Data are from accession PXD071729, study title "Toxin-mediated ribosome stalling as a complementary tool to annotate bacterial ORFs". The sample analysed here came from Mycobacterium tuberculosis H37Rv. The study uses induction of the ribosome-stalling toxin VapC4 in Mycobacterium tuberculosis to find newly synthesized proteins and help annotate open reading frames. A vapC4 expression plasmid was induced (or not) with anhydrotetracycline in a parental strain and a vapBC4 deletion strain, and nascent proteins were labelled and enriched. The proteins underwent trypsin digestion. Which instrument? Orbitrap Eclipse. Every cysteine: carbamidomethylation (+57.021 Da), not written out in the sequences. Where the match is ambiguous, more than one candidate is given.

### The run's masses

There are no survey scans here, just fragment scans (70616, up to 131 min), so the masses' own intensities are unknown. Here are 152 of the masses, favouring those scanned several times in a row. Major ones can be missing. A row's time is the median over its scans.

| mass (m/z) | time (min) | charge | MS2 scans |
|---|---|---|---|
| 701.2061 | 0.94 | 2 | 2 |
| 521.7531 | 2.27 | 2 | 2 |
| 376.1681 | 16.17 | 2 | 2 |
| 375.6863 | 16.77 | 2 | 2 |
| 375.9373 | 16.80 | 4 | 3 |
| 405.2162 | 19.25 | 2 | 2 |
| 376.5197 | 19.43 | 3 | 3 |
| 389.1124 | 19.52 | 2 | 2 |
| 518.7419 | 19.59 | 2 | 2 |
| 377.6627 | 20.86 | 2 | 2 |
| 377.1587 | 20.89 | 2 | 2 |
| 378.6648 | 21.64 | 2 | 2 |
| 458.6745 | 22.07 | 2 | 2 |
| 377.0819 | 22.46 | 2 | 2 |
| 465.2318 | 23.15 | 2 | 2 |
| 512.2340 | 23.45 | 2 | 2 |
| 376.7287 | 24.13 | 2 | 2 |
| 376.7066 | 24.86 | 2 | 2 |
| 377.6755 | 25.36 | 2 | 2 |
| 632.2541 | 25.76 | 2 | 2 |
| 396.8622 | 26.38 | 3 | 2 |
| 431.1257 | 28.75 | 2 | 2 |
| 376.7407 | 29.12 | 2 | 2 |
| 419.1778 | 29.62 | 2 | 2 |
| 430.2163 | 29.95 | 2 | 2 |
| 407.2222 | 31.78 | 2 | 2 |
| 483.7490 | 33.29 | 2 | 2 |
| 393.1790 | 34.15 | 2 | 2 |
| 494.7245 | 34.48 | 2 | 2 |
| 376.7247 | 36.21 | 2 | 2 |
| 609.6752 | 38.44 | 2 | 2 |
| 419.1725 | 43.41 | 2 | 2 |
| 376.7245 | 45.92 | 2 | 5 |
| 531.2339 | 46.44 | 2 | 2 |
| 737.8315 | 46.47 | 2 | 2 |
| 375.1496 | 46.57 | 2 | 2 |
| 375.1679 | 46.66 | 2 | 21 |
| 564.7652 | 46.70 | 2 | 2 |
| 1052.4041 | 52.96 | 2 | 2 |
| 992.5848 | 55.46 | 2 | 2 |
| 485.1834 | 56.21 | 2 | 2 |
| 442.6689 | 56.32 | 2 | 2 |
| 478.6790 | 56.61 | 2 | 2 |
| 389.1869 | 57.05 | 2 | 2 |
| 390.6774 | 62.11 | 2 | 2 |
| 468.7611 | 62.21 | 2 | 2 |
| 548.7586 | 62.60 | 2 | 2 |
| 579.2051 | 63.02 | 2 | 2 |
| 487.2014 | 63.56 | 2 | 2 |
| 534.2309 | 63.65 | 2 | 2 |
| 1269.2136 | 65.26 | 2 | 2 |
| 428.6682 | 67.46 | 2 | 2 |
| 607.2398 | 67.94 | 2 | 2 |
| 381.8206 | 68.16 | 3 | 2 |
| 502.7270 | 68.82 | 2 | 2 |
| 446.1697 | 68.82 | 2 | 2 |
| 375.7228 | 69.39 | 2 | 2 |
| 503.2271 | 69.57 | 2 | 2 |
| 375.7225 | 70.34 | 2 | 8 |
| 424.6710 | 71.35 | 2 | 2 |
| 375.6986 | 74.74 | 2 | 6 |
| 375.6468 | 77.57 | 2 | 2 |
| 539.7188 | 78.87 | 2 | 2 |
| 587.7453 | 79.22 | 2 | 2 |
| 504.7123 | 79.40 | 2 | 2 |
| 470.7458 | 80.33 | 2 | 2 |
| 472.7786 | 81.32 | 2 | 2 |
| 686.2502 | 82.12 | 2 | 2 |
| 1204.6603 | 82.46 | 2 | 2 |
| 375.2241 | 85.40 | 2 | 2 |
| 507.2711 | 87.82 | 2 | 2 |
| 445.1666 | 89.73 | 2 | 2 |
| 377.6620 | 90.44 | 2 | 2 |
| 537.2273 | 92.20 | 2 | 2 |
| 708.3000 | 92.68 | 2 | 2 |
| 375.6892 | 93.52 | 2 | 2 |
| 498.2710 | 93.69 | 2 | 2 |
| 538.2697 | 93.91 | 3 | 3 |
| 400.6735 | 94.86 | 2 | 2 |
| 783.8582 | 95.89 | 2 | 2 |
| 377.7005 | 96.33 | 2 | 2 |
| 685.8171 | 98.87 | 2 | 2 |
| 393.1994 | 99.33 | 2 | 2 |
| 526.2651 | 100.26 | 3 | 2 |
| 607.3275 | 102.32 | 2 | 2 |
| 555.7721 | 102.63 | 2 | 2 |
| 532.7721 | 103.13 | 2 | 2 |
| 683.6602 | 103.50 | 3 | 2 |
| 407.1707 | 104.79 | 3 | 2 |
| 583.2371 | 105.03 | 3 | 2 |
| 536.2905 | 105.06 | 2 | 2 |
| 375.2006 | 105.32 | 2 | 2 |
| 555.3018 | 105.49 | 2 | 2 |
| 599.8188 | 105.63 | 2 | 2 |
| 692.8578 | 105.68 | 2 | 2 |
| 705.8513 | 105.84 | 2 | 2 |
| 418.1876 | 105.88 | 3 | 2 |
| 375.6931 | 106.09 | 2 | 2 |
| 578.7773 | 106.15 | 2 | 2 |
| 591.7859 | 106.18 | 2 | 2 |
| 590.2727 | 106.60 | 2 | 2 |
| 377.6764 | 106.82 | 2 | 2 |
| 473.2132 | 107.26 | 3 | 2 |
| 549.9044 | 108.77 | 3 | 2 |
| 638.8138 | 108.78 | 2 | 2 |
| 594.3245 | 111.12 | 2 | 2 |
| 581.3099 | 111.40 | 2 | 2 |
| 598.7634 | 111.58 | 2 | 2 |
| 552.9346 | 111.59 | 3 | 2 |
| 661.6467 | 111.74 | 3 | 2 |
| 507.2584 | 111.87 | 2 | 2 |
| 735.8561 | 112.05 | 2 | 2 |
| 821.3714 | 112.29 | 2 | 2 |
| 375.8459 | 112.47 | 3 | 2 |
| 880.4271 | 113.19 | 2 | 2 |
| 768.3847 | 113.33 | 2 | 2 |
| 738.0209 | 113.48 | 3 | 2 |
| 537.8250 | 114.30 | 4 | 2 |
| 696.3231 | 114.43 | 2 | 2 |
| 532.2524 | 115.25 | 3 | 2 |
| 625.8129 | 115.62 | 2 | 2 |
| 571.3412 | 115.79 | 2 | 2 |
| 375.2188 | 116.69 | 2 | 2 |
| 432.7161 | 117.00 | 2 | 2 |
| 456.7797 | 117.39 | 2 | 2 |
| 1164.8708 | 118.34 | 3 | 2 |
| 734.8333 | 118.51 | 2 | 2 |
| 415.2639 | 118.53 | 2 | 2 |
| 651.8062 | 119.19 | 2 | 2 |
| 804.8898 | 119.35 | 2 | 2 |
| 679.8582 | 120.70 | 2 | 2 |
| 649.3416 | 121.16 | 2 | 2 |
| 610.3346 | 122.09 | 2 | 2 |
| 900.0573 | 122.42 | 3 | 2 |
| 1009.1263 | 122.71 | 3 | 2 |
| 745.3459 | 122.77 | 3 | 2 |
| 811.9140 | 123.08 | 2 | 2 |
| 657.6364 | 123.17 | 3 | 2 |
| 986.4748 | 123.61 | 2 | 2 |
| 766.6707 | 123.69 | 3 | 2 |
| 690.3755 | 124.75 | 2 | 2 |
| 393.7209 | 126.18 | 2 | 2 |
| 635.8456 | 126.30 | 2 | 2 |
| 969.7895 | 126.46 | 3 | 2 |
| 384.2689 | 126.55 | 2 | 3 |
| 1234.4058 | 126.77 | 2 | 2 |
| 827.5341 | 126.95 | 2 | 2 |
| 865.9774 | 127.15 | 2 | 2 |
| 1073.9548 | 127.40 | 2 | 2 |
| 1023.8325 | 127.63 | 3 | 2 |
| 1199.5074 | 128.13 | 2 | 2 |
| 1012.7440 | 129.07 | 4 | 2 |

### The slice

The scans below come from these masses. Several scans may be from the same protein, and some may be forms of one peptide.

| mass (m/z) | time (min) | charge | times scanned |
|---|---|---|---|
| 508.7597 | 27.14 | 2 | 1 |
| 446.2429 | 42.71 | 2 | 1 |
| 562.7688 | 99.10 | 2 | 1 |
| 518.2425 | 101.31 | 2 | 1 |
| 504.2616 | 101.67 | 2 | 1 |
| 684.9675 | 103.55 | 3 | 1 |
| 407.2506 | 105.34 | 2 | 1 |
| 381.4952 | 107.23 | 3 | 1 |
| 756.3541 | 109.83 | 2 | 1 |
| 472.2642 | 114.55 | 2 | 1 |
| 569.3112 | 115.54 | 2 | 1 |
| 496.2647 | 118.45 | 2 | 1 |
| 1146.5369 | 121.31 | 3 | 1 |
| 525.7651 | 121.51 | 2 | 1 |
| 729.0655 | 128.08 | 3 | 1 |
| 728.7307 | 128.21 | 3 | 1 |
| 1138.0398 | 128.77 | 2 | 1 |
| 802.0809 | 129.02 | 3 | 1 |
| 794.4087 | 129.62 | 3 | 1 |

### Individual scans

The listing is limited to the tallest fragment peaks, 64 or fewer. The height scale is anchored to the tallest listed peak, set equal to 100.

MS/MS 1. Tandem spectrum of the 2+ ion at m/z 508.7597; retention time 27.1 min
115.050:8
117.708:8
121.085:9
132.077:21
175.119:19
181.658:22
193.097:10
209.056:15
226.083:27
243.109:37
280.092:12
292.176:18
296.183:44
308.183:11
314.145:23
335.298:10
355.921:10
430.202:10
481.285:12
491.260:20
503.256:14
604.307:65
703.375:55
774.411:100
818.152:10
Ion assignments: y(1) +R at 175.119; y(4) +NVD at 503.256; y(5) +T at 604.307; y(6) +V at 703.375; y(7) +A at 774.411; b(2) +NQ at 243.109; b(3) +A at 314.145; b(2)-NH3 at 226.083
Candidates, best first:
- NQAVTNVDR | high

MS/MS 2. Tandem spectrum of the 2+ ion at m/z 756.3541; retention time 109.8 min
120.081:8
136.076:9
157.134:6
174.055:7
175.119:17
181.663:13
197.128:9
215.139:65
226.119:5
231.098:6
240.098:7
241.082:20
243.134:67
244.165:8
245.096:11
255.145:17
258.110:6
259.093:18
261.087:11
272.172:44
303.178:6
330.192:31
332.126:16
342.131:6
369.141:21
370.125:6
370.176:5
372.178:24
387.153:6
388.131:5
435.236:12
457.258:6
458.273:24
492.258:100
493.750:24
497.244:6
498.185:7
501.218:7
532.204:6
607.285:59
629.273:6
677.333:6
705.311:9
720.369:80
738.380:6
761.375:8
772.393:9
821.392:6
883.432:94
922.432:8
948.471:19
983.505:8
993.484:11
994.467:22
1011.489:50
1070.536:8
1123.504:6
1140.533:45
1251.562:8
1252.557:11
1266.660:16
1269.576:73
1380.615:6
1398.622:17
Ion assignments: y(1) +R at 175.119; y(2) +P at 272.172; y(3) +Y at 435.236; y(4) +G at 492.258; y(5) +D at 607.285; y(6) +L at 720.369; y(7) +Y at 883.432; y(8) +Q at 1011.489; y(9) +E at 1140.533; y(10) +E at 1269.576; y(11) +E at 1398.622; b(2) +IE at 243.134; b(3) +E at 372.178; b(4) +E at 501.218; b(5) +Q at 629.273; y(2)-NH3 at 255.145; y(8)-H2O at 993.484; y(8)-NH3 at 994.467; y(8)-H2O++ at 497.244; y(9)-NH3 at 1123.504; y(10)-H2O at 1251.562; y(10)-NH3 at 1252.557; y(11)-H2O at 1380.615; a(2) at 215.139; internal-EE-CO at 231.098; internal-EQ-H2O at 240.098; internal-EE-H2O at 241.082; internal-EQ at 258.110; internal-EE at 259.093; internal-EEQ-H2O at 369.141; internal-EEQ at 387.153; immonium Y at 136.076
Candidates, best first:
- IEEEQYLDGYPR | high

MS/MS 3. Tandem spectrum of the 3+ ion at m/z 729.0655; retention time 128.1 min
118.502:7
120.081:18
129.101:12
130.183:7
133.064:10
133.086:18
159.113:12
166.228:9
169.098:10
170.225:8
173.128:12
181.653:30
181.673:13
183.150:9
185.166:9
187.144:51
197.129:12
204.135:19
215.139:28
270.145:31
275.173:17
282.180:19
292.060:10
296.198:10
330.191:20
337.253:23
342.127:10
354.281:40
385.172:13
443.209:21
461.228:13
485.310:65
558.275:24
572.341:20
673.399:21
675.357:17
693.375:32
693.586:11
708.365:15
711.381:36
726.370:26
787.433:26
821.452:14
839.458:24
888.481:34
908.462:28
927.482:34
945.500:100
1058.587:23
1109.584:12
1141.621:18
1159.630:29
Ion assignments: y(2) +GK at 204.135; y(3) +A at 275.173; y(5) +PL at 485.310; y(6) +S at 572.341; y(7) +T at 673.399; y(8) +N at 787.433; y(9) +T at 888.481; y(10) +G at 945.500; y(11) +I at 1058.587; y(12) +T at 1159.630; b(2) +IT at 215.139; b(5) +VDE at 558.275; b(7) +PA at 726.370; b(8) +I at 839.458; y(1)-H2O at 129.101; y(10)-H2O at 927.482; y(12)-H2O at 1141.621; b(2)-H2O at 197.129; b(3)-H2O at 296.198; b(7)-H2O at 708.365; b(8)-H2O at 821.452; b(9)-H2O at 908.462; a(2) at 187.144; internal-PA at 169.098; internal-PAI at 282.180
Candidates, best first:
- ITVDEPAISVTIGTNTSPLAGK isolated at M+1 | high

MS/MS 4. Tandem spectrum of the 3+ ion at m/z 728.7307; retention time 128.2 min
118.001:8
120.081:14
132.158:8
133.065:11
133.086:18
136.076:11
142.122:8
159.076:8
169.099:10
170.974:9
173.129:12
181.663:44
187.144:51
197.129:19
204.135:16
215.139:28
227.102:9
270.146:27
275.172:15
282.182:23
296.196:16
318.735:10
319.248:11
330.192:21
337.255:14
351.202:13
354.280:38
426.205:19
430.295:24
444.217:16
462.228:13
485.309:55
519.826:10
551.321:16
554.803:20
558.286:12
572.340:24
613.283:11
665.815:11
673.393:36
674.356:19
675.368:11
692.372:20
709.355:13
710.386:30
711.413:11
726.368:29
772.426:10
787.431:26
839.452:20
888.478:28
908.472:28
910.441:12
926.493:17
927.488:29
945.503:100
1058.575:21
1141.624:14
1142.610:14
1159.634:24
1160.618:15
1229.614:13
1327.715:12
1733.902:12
Ion assignments: y(2) +GK at 204.135; y(3) +A at 275.172; y(5) +PL at 485.309; y(6) +S at 572.340; y(7) +T at 673.393; y(8) +N at 787.431; y(9) +T at 888.478; y(10) +G at 945.503; y(12) +TI at 1159.634; b(2) +IT at 215.139; b(7) at 726.368; b(8) +I at 839.452; b(9) +S at 926.493; y(10)-H2O at 927.488; y(12)-H2O at 1141.624; y(12)-NH3 at 1142.610; y(14)-H2O at 1327.715; b(2)-H2O at 197.129; b(3)-H2O at 296.196; b(9)-H2O at 908.472; a(2) at 187.144; internal-GT at 159.076; internal-PA at 169.099; internal-EP at 227.102; internal-PAI at 282.182
Candidates, best first:
- ITVDEPAISVTIGTNTSPLAGK | high

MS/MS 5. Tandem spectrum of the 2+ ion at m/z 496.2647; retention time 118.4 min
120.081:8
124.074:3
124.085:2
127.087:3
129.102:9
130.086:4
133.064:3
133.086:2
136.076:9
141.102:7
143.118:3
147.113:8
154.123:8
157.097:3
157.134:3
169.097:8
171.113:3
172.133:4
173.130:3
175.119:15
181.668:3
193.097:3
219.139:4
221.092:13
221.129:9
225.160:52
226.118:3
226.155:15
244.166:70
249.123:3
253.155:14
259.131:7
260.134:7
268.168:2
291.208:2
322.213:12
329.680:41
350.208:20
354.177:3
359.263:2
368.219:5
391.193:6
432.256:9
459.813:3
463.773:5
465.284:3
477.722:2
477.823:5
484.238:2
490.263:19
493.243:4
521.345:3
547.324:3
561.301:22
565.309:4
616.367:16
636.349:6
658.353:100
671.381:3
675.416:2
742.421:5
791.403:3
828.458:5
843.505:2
Ion assignments: y(1) +R at 175.119; y(3) +TD at 391.193; y(4) +V at 490.263; y(5) +A at 561.301; y(6) +P at 658.353; y(6)++ at 329.680; y(8) +GI at 828.458; b(2) +YG at 221.092; a(2) at 193.097; internal-GIP at 268.168; internal-PAVTD at 484.238; immonium Y at 136.076
Candidates, best first:
- YGIPAVTDR | high

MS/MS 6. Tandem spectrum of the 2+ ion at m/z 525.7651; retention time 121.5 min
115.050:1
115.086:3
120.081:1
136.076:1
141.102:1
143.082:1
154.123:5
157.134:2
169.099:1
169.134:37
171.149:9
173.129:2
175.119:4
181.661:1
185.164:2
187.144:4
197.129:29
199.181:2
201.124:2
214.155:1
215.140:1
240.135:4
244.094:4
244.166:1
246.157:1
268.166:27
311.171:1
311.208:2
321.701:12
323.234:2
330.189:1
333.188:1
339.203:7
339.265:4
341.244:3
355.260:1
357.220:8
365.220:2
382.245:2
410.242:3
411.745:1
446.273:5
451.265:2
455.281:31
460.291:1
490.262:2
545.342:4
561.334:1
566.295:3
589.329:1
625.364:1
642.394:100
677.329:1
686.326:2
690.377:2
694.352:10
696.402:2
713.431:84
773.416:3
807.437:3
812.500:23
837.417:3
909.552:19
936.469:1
Ion assignments: y(1) +R at 175.119; y(3) +YL at 451.265; y(4) +D at 566.295; y(5) +Q at 694.352; y(6) +I at 807.437; y(7) +E at 936.469; b(2) +GG at 115.050; b(3) +E at 244.094; y(5)-NH3 at 677.329; immonium Y at 136.076
Candidates, best first:
- GGEIQDYLR | fairly high
Apparently also in the isolation window: AAPVAPVLSAR (2+), giving b(2) at 143.082; b(3) at 240.135; y(2) at 246.157; y(3) at 333.188; b(4) at 339.203; b(5) at 410.242; y(4) at 446.273; y(5) at 545.342; y(6) at 642.394; y(7) at 713.431; y(8) at 812.500; y(9) at 909.552

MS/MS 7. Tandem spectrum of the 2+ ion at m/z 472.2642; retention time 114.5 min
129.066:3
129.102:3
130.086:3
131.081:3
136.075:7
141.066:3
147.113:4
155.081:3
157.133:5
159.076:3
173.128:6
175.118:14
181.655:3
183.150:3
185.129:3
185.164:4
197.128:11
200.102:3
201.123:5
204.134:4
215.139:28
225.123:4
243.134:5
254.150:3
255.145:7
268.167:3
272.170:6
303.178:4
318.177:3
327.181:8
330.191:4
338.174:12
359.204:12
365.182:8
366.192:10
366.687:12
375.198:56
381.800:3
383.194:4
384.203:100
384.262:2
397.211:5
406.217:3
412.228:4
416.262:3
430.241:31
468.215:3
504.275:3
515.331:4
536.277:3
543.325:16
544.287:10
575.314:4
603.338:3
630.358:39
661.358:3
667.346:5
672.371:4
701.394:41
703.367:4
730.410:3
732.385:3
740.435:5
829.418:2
Ion assignments: y(1) +R at 175.118; y(2) +P at 272.170; y(3) +S at 359.204; y(4) +A at 430.241; y(5) +L at 543.325; y(6) +S at 630.358; y(7) +A at 701.394; b(2) +EL at 243.134; y(2)-NH3 at 255.145; y(4)-H2O at 412.228; b(2)-H2O at 225.123; b(4)-H2O at 383.194; a(2) at 215.139
Candidates, best first:
- ELASLASPR | high

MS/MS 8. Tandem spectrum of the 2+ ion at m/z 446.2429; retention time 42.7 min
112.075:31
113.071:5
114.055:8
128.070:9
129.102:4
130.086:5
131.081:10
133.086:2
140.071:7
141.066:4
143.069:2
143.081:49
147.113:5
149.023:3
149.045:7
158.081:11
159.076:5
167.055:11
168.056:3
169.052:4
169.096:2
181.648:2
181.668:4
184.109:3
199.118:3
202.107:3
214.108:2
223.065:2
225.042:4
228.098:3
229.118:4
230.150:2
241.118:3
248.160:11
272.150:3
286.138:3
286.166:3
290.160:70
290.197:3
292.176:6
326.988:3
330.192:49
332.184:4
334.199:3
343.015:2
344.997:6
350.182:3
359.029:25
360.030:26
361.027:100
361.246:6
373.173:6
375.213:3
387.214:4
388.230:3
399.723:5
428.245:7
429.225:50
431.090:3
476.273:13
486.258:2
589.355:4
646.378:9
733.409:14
Ion assignments: y(1) +K at 147.113; y(2) +T at 248.160; y(3) +L at 361.246; y(4) +D at 476.273; y(5) +I at 589.355; y(6) +G at 646.378; y(7) +S at 733.409; b(2) +GT at 159.076; y(1)-H2O at 129.102; y(1)-NH3 at 130.086; y(2)-H2O at 230.150; b(2)-H2O at 141.066; b(3)-H2O at 228.098; a(2) at 131.081
Candidates, best first:
- GTSGIDLTK | fairly high

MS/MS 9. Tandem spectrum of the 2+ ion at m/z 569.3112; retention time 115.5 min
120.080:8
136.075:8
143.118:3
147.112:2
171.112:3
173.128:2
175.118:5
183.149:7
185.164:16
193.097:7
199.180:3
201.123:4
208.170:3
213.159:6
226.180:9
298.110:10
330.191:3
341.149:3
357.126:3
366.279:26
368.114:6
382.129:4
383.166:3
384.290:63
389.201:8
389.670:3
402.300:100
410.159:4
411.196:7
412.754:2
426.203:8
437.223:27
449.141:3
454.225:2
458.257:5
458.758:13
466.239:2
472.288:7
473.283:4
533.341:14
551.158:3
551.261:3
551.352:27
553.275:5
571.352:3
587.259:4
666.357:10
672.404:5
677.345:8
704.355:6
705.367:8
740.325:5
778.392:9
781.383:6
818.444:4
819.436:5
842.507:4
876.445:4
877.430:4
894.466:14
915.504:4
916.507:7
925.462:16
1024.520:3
Ion assignments: y(1) +K at 147.112; y(7) at 677.345; y(8) +T at 778.392; y(9) +F at 925.462; y(10) +V at 1024.520; b(2) +IV at 213.159; y(9)-H2O++ at 454.225; a(2) at 185.164; immonium F at 120.080
Candidates, best first:
- IVFTGSTEVGK | fairly high

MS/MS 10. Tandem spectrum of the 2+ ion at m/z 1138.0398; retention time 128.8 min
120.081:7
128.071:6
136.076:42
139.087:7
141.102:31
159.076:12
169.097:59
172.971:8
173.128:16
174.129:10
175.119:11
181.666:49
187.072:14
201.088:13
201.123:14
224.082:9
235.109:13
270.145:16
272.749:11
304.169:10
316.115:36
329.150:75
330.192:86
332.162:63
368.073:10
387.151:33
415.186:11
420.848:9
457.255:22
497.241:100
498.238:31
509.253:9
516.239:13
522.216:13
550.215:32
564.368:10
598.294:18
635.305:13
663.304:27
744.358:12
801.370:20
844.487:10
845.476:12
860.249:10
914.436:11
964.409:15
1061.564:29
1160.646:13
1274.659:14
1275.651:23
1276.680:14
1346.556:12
Ion assignments: y(2) +YF at 329.150; y(4) +PA at 497.241; y(5) +T at 598.294; b(2) +DA at 187.072; b(3) +E at 316.115; b(4) +A at 387.151; b(5) +Y at 550.215; b(6) +L at 663.304; a(2) at 159.076; a(6) at 635.305; internal-TPA at 270.145; internal-PAY at 332.162; internal-LGED at 415.186; immonium F at 120.081; immonium Y at 136.076
Candidates, best first:
- DAEAYLGEDITDAVITTPAYF | fairly high

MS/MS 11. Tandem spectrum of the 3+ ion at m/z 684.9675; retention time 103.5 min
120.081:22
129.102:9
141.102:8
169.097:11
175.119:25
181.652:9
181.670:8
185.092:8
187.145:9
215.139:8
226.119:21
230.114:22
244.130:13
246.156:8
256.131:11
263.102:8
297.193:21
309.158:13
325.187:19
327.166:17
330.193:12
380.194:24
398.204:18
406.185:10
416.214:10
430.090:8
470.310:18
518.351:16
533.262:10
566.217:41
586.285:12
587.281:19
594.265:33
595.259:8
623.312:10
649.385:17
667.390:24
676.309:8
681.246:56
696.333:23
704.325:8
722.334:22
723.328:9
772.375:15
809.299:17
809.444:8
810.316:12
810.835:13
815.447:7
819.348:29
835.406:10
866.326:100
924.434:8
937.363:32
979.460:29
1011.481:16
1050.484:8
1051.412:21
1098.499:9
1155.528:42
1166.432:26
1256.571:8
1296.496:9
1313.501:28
Ion assignments: y(1) +R at 175.119; y(2) +A at 246.156; y(3) +C at 406.185; y(4) +C at 566.217; y(5) +D at 681.246; y(6) +Q at 809.299; y(7) +G at 866.326; y(8) +A at 937.363; y(9) +N at 1051.412; y(10) +D at 1166.432; y(11) +F at 1313.501; y(15)++ at 819.348; b(3) +AAT at 244.130; b(5) +TA at 416.214; y(15)-NH3++ at 810.835; b(3)-H2O at 226.119; b(4)-H2O at 327.166; b(5)-H2O at 398.204; b(8)-H2O at 623.312; internal-AP-CO at 141.102; internal-AP at 169.097; internal-FD at 263.102; internal-PAGV at 325.187; internal-PAGVFD at 587.281; immonium F at 120.081
Candidates, best first:
- AATTAPAGVFDNAGQDCCAR | high

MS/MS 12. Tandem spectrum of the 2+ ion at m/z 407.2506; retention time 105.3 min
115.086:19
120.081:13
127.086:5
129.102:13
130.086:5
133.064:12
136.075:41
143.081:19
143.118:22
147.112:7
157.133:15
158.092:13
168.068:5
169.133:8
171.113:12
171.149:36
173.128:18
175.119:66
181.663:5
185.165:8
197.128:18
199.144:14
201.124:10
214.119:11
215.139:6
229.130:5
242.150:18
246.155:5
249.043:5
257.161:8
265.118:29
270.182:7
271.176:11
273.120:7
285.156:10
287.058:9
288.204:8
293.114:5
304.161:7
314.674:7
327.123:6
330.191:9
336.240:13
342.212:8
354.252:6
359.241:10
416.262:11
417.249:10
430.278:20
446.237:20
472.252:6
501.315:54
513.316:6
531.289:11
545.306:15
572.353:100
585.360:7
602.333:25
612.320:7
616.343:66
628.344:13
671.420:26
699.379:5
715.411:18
Ion assignments: y(1) +R at 175.119; y(2) +I at 288.204; y(3) +A at 359.241; y(4) +A at 430.278; y(5) +A at 501.315; y(6) +A at 572.353; y(7) +V at 671.420; b(2) +AA at 143.081; b(3) +V at 242.150; y(1)-NH3 at 158.092; y(2)-NH3 at 271.176; y(3)-NH3 at 342.212; a(2) at 115.086; internal-AAA at 214.119; internal-AAAA at 285.156
Candidates, best first:
- AAVAAAAIR | high

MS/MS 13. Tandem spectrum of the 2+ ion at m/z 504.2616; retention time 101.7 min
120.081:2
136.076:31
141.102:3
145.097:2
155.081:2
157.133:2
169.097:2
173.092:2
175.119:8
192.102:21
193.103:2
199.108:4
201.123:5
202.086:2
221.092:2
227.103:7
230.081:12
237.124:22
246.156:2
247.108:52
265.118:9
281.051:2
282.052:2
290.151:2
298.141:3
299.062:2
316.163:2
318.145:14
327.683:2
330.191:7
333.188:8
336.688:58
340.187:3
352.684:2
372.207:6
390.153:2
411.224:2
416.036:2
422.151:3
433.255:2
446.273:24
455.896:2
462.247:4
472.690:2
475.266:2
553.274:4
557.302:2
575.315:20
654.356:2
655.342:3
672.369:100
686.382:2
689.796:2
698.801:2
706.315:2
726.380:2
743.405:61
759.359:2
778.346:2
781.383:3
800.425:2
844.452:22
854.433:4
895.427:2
Ion assignments: y(1) +R at 175.119; y(2) +A at 246.156; y(3) +S at 333.188; y(4) +I at 446.273; y(5) +E at 575.315; y(6) +P at 672.369; y(6)++ at 336.688; y(7) +A at 743.405; y(7)++ at 372.207; y(8) +T at 844.452; b(2) +YT at 265.118; y(3)-NH3 at 316.163; y(5)-H2O at 557.302; y(6)-H2O at 654.356; y(6)-NH3 at 655.342; y(6)-H2O++ at 327.683; y(7)-NH3 at 726.380; b(2)-H2O at 247.108; b(3)-H2O at 318.145; a(2) at 237.124; internal-AP-CO at 141.102; internal-TA-CO at 145.097; internal-TA-H2O at 155.081; internal-AP at 169.097; internal-TA at 173.092; internal-PE-CO at 199.108; internal-IS at 201.123; internal-PE at 227.103; internal-APE at 298.141; internal-PEI at 340.187; internal-APEI at 411.224; immonium Y at 136.076
Candidates, best first:
- YTAPEISAR | high

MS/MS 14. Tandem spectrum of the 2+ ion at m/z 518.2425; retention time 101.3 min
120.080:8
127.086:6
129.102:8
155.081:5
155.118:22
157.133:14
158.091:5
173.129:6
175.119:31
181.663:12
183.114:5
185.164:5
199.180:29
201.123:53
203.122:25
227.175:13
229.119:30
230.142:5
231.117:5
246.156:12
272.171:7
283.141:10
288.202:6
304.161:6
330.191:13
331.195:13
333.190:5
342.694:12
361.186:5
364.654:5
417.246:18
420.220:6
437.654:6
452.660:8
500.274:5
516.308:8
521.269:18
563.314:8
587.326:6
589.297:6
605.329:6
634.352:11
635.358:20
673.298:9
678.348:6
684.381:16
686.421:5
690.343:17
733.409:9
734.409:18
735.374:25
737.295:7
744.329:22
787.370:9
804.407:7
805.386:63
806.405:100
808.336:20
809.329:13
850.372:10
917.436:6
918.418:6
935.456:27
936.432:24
Ion assignments: y(1) +R at 175.119; y(2) +E at 304.161; y(3) +L at 417.246; y(5) +GD at 589.297; y(6) +T at 690.343; b(2) +VM at 231.117; y(1)-NH3 at 158.091; y(7)-H2O at 787.370; a(2) at 203.122
Candidates, best first:
- VMDTGDLER | fairly high

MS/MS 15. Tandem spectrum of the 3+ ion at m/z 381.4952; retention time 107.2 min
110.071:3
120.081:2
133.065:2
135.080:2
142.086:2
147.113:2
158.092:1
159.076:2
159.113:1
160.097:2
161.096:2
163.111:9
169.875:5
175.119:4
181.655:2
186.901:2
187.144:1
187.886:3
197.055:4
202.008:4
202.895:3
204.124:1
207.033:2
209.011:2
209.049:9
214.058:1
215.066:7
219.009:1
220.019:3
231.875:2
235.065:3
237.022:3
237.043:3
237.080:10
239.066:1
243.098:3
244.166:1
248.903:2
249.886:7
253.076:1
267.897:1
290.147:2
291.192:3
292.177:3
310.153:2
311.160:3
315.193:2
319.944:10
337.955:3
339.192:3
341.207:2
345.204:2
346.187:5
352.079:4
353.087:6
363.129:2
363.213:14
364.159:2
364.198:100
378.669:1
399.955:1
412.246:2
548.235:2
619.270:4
Ion assignments: y(1) +R at 175.119; y(2) +D at 290.147; y(4) +EE at 548.235; y(5) +A at 619.270; y(6)++ +H at 378.669; y(1)-NH3 at 158.092; a(2) at 159.076; immonium H at 110.071
Candidates, best first:
- DAEAHAEEDR | fairly high

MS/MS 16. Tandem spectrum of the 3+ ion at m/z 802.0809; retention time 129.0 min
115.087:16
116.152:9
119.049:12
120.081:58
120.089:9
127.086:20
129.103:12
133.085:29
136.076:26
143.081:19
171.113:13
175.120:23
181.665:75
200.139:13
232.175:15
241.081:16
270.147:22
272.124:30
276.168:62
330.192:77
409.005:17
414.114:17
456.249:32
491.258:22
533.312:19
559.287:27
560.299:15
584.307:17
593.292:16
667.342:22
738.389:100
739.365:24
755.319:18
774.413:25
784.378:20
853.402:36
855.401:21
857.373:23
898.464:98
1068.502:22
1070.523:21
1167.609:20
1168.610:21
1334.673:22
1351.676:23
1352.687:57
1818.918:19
Ion assignments: y(1) +R at 175.120; y(2) +T at 276.168; y(5) +PAD at 559.287; y(8) +PEL at 898.464; y(11) +PAT at 1167.609; y(11)++ at 584.307; y(13) +PS at 1351.676; y(7)-NH3 at 784.378; y(9)-H2O++ at 491.258; y(13)-NH3 at 1334.673; y(13)-H2O++ at 667.342; b(5)-CH4SO at 456.249; internal-PAT at 270.147; immonium Y at 136.076; y(11) M+1 at 1168.610; y(13) M+1 at 1352.687
Candidates, best first:
- M(+15.99)IASTYLGVVPSPATPELPADTR isolated at M+2 | fairly high

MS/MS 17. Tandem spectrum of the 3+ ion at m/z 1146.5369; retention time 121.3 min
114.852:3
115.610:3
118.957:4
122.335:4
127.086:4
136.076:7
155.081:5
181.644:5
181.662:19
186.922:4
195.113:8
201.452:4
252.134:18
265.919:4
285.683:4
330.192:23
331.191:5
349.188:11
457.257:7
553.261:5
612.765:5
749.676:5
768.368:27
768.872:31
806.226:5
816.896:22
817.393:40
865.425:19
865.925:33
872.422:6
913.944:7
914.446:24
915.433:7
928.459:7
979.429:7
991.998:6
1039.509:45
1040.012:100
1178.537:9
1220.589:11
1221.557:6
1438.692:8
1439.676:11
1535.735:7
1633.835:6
Ion assignments: y(10) at 928.459; y(12) +SY at 1178.537; y(14) +PY at 1438.692; y(15) +P at 1535.735; y(15)++ at 768.368; y(16)++ +P at 816.896; y(17)++ +P at 865.425; y(18)++ +P at 913.944; y(21)++ +PPG at 1039.509; internal-PPG at 252.134; internal-PPGP at 349.188; immonium Y at 136.076; y(15)++ M+1 at 768.872; y(16)++ M+1 at 817.393; y(17)++ M+1 at 865.925; y(18)++ M+1 at 914.446; y(21)++ M+1 at 1040.012
Candidates, best first:
- ASELGGSQSGGYTYPPGPPPPPYSYGGPFGGPSPR isolated at M+2 | low

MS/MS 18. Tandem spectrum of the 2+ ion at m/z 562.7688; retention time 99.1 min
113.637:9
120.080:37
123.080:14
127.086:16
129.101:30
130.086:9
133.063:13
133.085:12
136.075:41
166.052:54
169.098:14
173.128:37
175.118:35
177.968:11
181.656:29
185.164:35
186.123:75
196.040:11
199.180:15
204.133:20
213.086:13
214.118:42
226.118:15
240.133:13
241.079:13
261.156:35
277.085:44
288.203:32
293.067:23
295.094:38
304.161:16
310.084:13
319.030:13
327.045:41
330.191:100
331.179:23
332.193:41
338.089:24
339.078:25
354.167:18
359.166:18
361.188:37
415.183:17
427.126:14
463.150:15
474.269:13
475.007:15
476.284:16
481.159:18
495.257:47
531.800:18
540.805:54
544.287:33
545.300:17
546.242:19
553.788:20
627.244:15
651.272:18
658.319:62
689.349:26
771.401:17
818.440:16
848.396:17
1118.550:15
Ion assignments: y(1) +M(+15.99) at 166.052; y(2) +E at 295.094; y(4) +GE at 481.159; y(6) +AV at 651.272; b(2) +NV at 214.118; b(3) +F at 361.188; b(4) +I at 474.269; b(5) +A at 545.300; y(2)-H2O at 277.085; y(4)-H2O at 463.150; a(2) at 186.123; internal-FIA at 332.193; internal-VGEE at 415.183; immonium F at 120.080
Candidates, best first:
- NVFIAVGEEM(+15.99) | high

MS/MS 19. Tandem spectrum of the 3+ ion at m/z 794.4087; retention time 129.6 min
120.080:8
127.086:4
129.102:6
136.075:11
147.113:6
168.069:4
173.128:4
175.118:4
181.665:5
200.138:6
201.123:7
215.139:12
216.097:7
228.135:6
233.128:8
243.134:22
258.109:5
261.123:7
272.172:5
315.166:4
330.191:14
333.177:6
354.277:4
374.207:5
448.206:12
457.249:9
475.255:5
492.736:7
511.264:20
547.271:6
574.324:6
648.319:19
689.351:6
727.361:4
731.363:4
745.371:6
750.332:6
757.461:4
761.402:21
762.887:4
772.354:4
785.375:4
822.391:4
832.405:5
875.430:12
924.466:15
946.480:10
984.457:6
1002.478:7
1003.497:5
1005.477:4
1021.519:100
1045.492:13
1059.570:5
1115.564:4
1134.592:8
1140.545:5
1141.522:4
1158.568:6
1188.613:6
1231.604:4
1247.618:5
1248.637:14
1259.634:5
Ion assignments: y(1) +K at 147.113; y(3) +AD at 333.177; y(4) +D at 448.206; y(5) +V at 547.271; y(6) +T at 648.319; y(7) +I at 761.402; y(8) +Y at 924.466; y(9) +P at 1021.519; y(9)++ at 511.264; y(10) +L at 1134.592; y(11) +N at 1248.637; b(2) +IE at 243.134; b(7) at 745.371; b(8) +S at 832.405; b(12) at 1247.618; y(1)-H2O at 129.102; y(3)-H2O at 315.166; y(9)-H2O at 1003.497; b(7)-H2O at 727.361; b(10)-H2O at 1002.478; b(11)-H2O at 1115.564; a(2) at 215.139; internal-LS-CO at 173.128; internal-IN-CO at 200.138; internal-LS at 201.123; internal-SQ at 216.097; internal-IN at 228.135; internal-PY-CO at 233.128; internal-PY at 261.123; internal-LPY at 374.207; internal-PYIT at 475.255; internal-PYITV at 574.324; internal-PYITVD at 689.351; immonium Y at 136.075
Candidates, best first:
- IELSSSQSTSINLPYITVDADK | high

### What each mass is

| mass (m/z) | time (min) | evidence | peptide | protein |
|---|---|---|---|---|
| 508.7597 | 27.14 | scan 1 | NQAVTNVDR | dnaK |
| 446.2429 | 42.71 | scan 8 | GTSGIDLTK | dnaK |
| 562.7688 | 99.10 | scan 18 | NVFIAVGEEM(+15.99) | aldC |
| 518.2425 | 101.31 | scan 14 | VMDTGDLER | typA |
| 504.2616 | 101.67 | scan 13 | YTAPEISAR | dnaK |
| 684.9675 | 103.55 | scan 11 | AATTAPAGVFDNAGQDCCAR | aldC |
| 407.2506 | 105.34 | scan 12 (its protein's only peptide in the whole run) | AAVAAAAIR | vapC20 (rests on one peptide) |
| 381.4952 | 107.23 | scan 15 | DAEAHAEEDR | dnaK |
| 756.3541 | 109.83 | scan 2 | IEEEQYLDGYPR | Conserved protein (O06803) |
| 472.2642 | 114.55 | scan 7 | ELASLASPR | tpiA |
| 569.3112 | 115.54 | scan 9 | IVFTGSTEVGK | aldC |
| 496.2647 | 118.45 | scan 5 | YGIPAVTDR | Rv1533 |
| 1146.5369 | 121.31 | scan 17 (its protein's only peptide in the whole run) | ASELGGSQSGGYTYPPGPPPPPYSYGGPFGGPSPR isolated at M+2 (uncertain) | Possible conserved membrane protein (O07241), if the peptide is right (rests on one peptide) |
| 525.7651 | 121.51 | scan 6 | GGEIQDYLR | Rv0892 |
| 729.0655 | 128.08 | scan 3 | ITVDEPAISVTIGTNTSPLAGK isolated at M+1 | typA |
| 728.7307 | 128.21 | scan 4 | ITVDEPAISVTIGTNTSPLAGK | typA |
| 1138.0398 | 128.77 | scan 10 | DAEAYLGEDITDAVITTPAYF | dnaK |
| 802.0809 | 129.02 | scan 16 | M(+15.99)IASTYLGVVPSPATPELPADTR isolated at M+2 | Conserved protein (O06597) |
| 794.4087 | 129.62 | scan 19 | IELSSSQSTSINLPYITVDADK | dnaK |

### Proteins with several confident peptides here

- Scans 1, 8, 10, 13, 15 and 19: 6 peptides of Chaperone protein DnaK (dnaK, P9WMJ9). These scans cover residues 56-64, 86-94, 102-122, 218-226, 243-264 and 492-501 of its 625 residues.
- Scans 3, 4 and 14: 2 peptides of Large ribosomal subunit assembly factor BipA (typA, O06563). These scans cover residues 40-48 and 320-341 of its 628 residues.
- Scans 9, 11 and 18: 3 peptides of Putative succinate-semialdehyde dehydrogenase [NADP(+)] 2 (aldC, O33340). These scans cover residues 203-213, 247-266 and 446-455 of its 455 residues.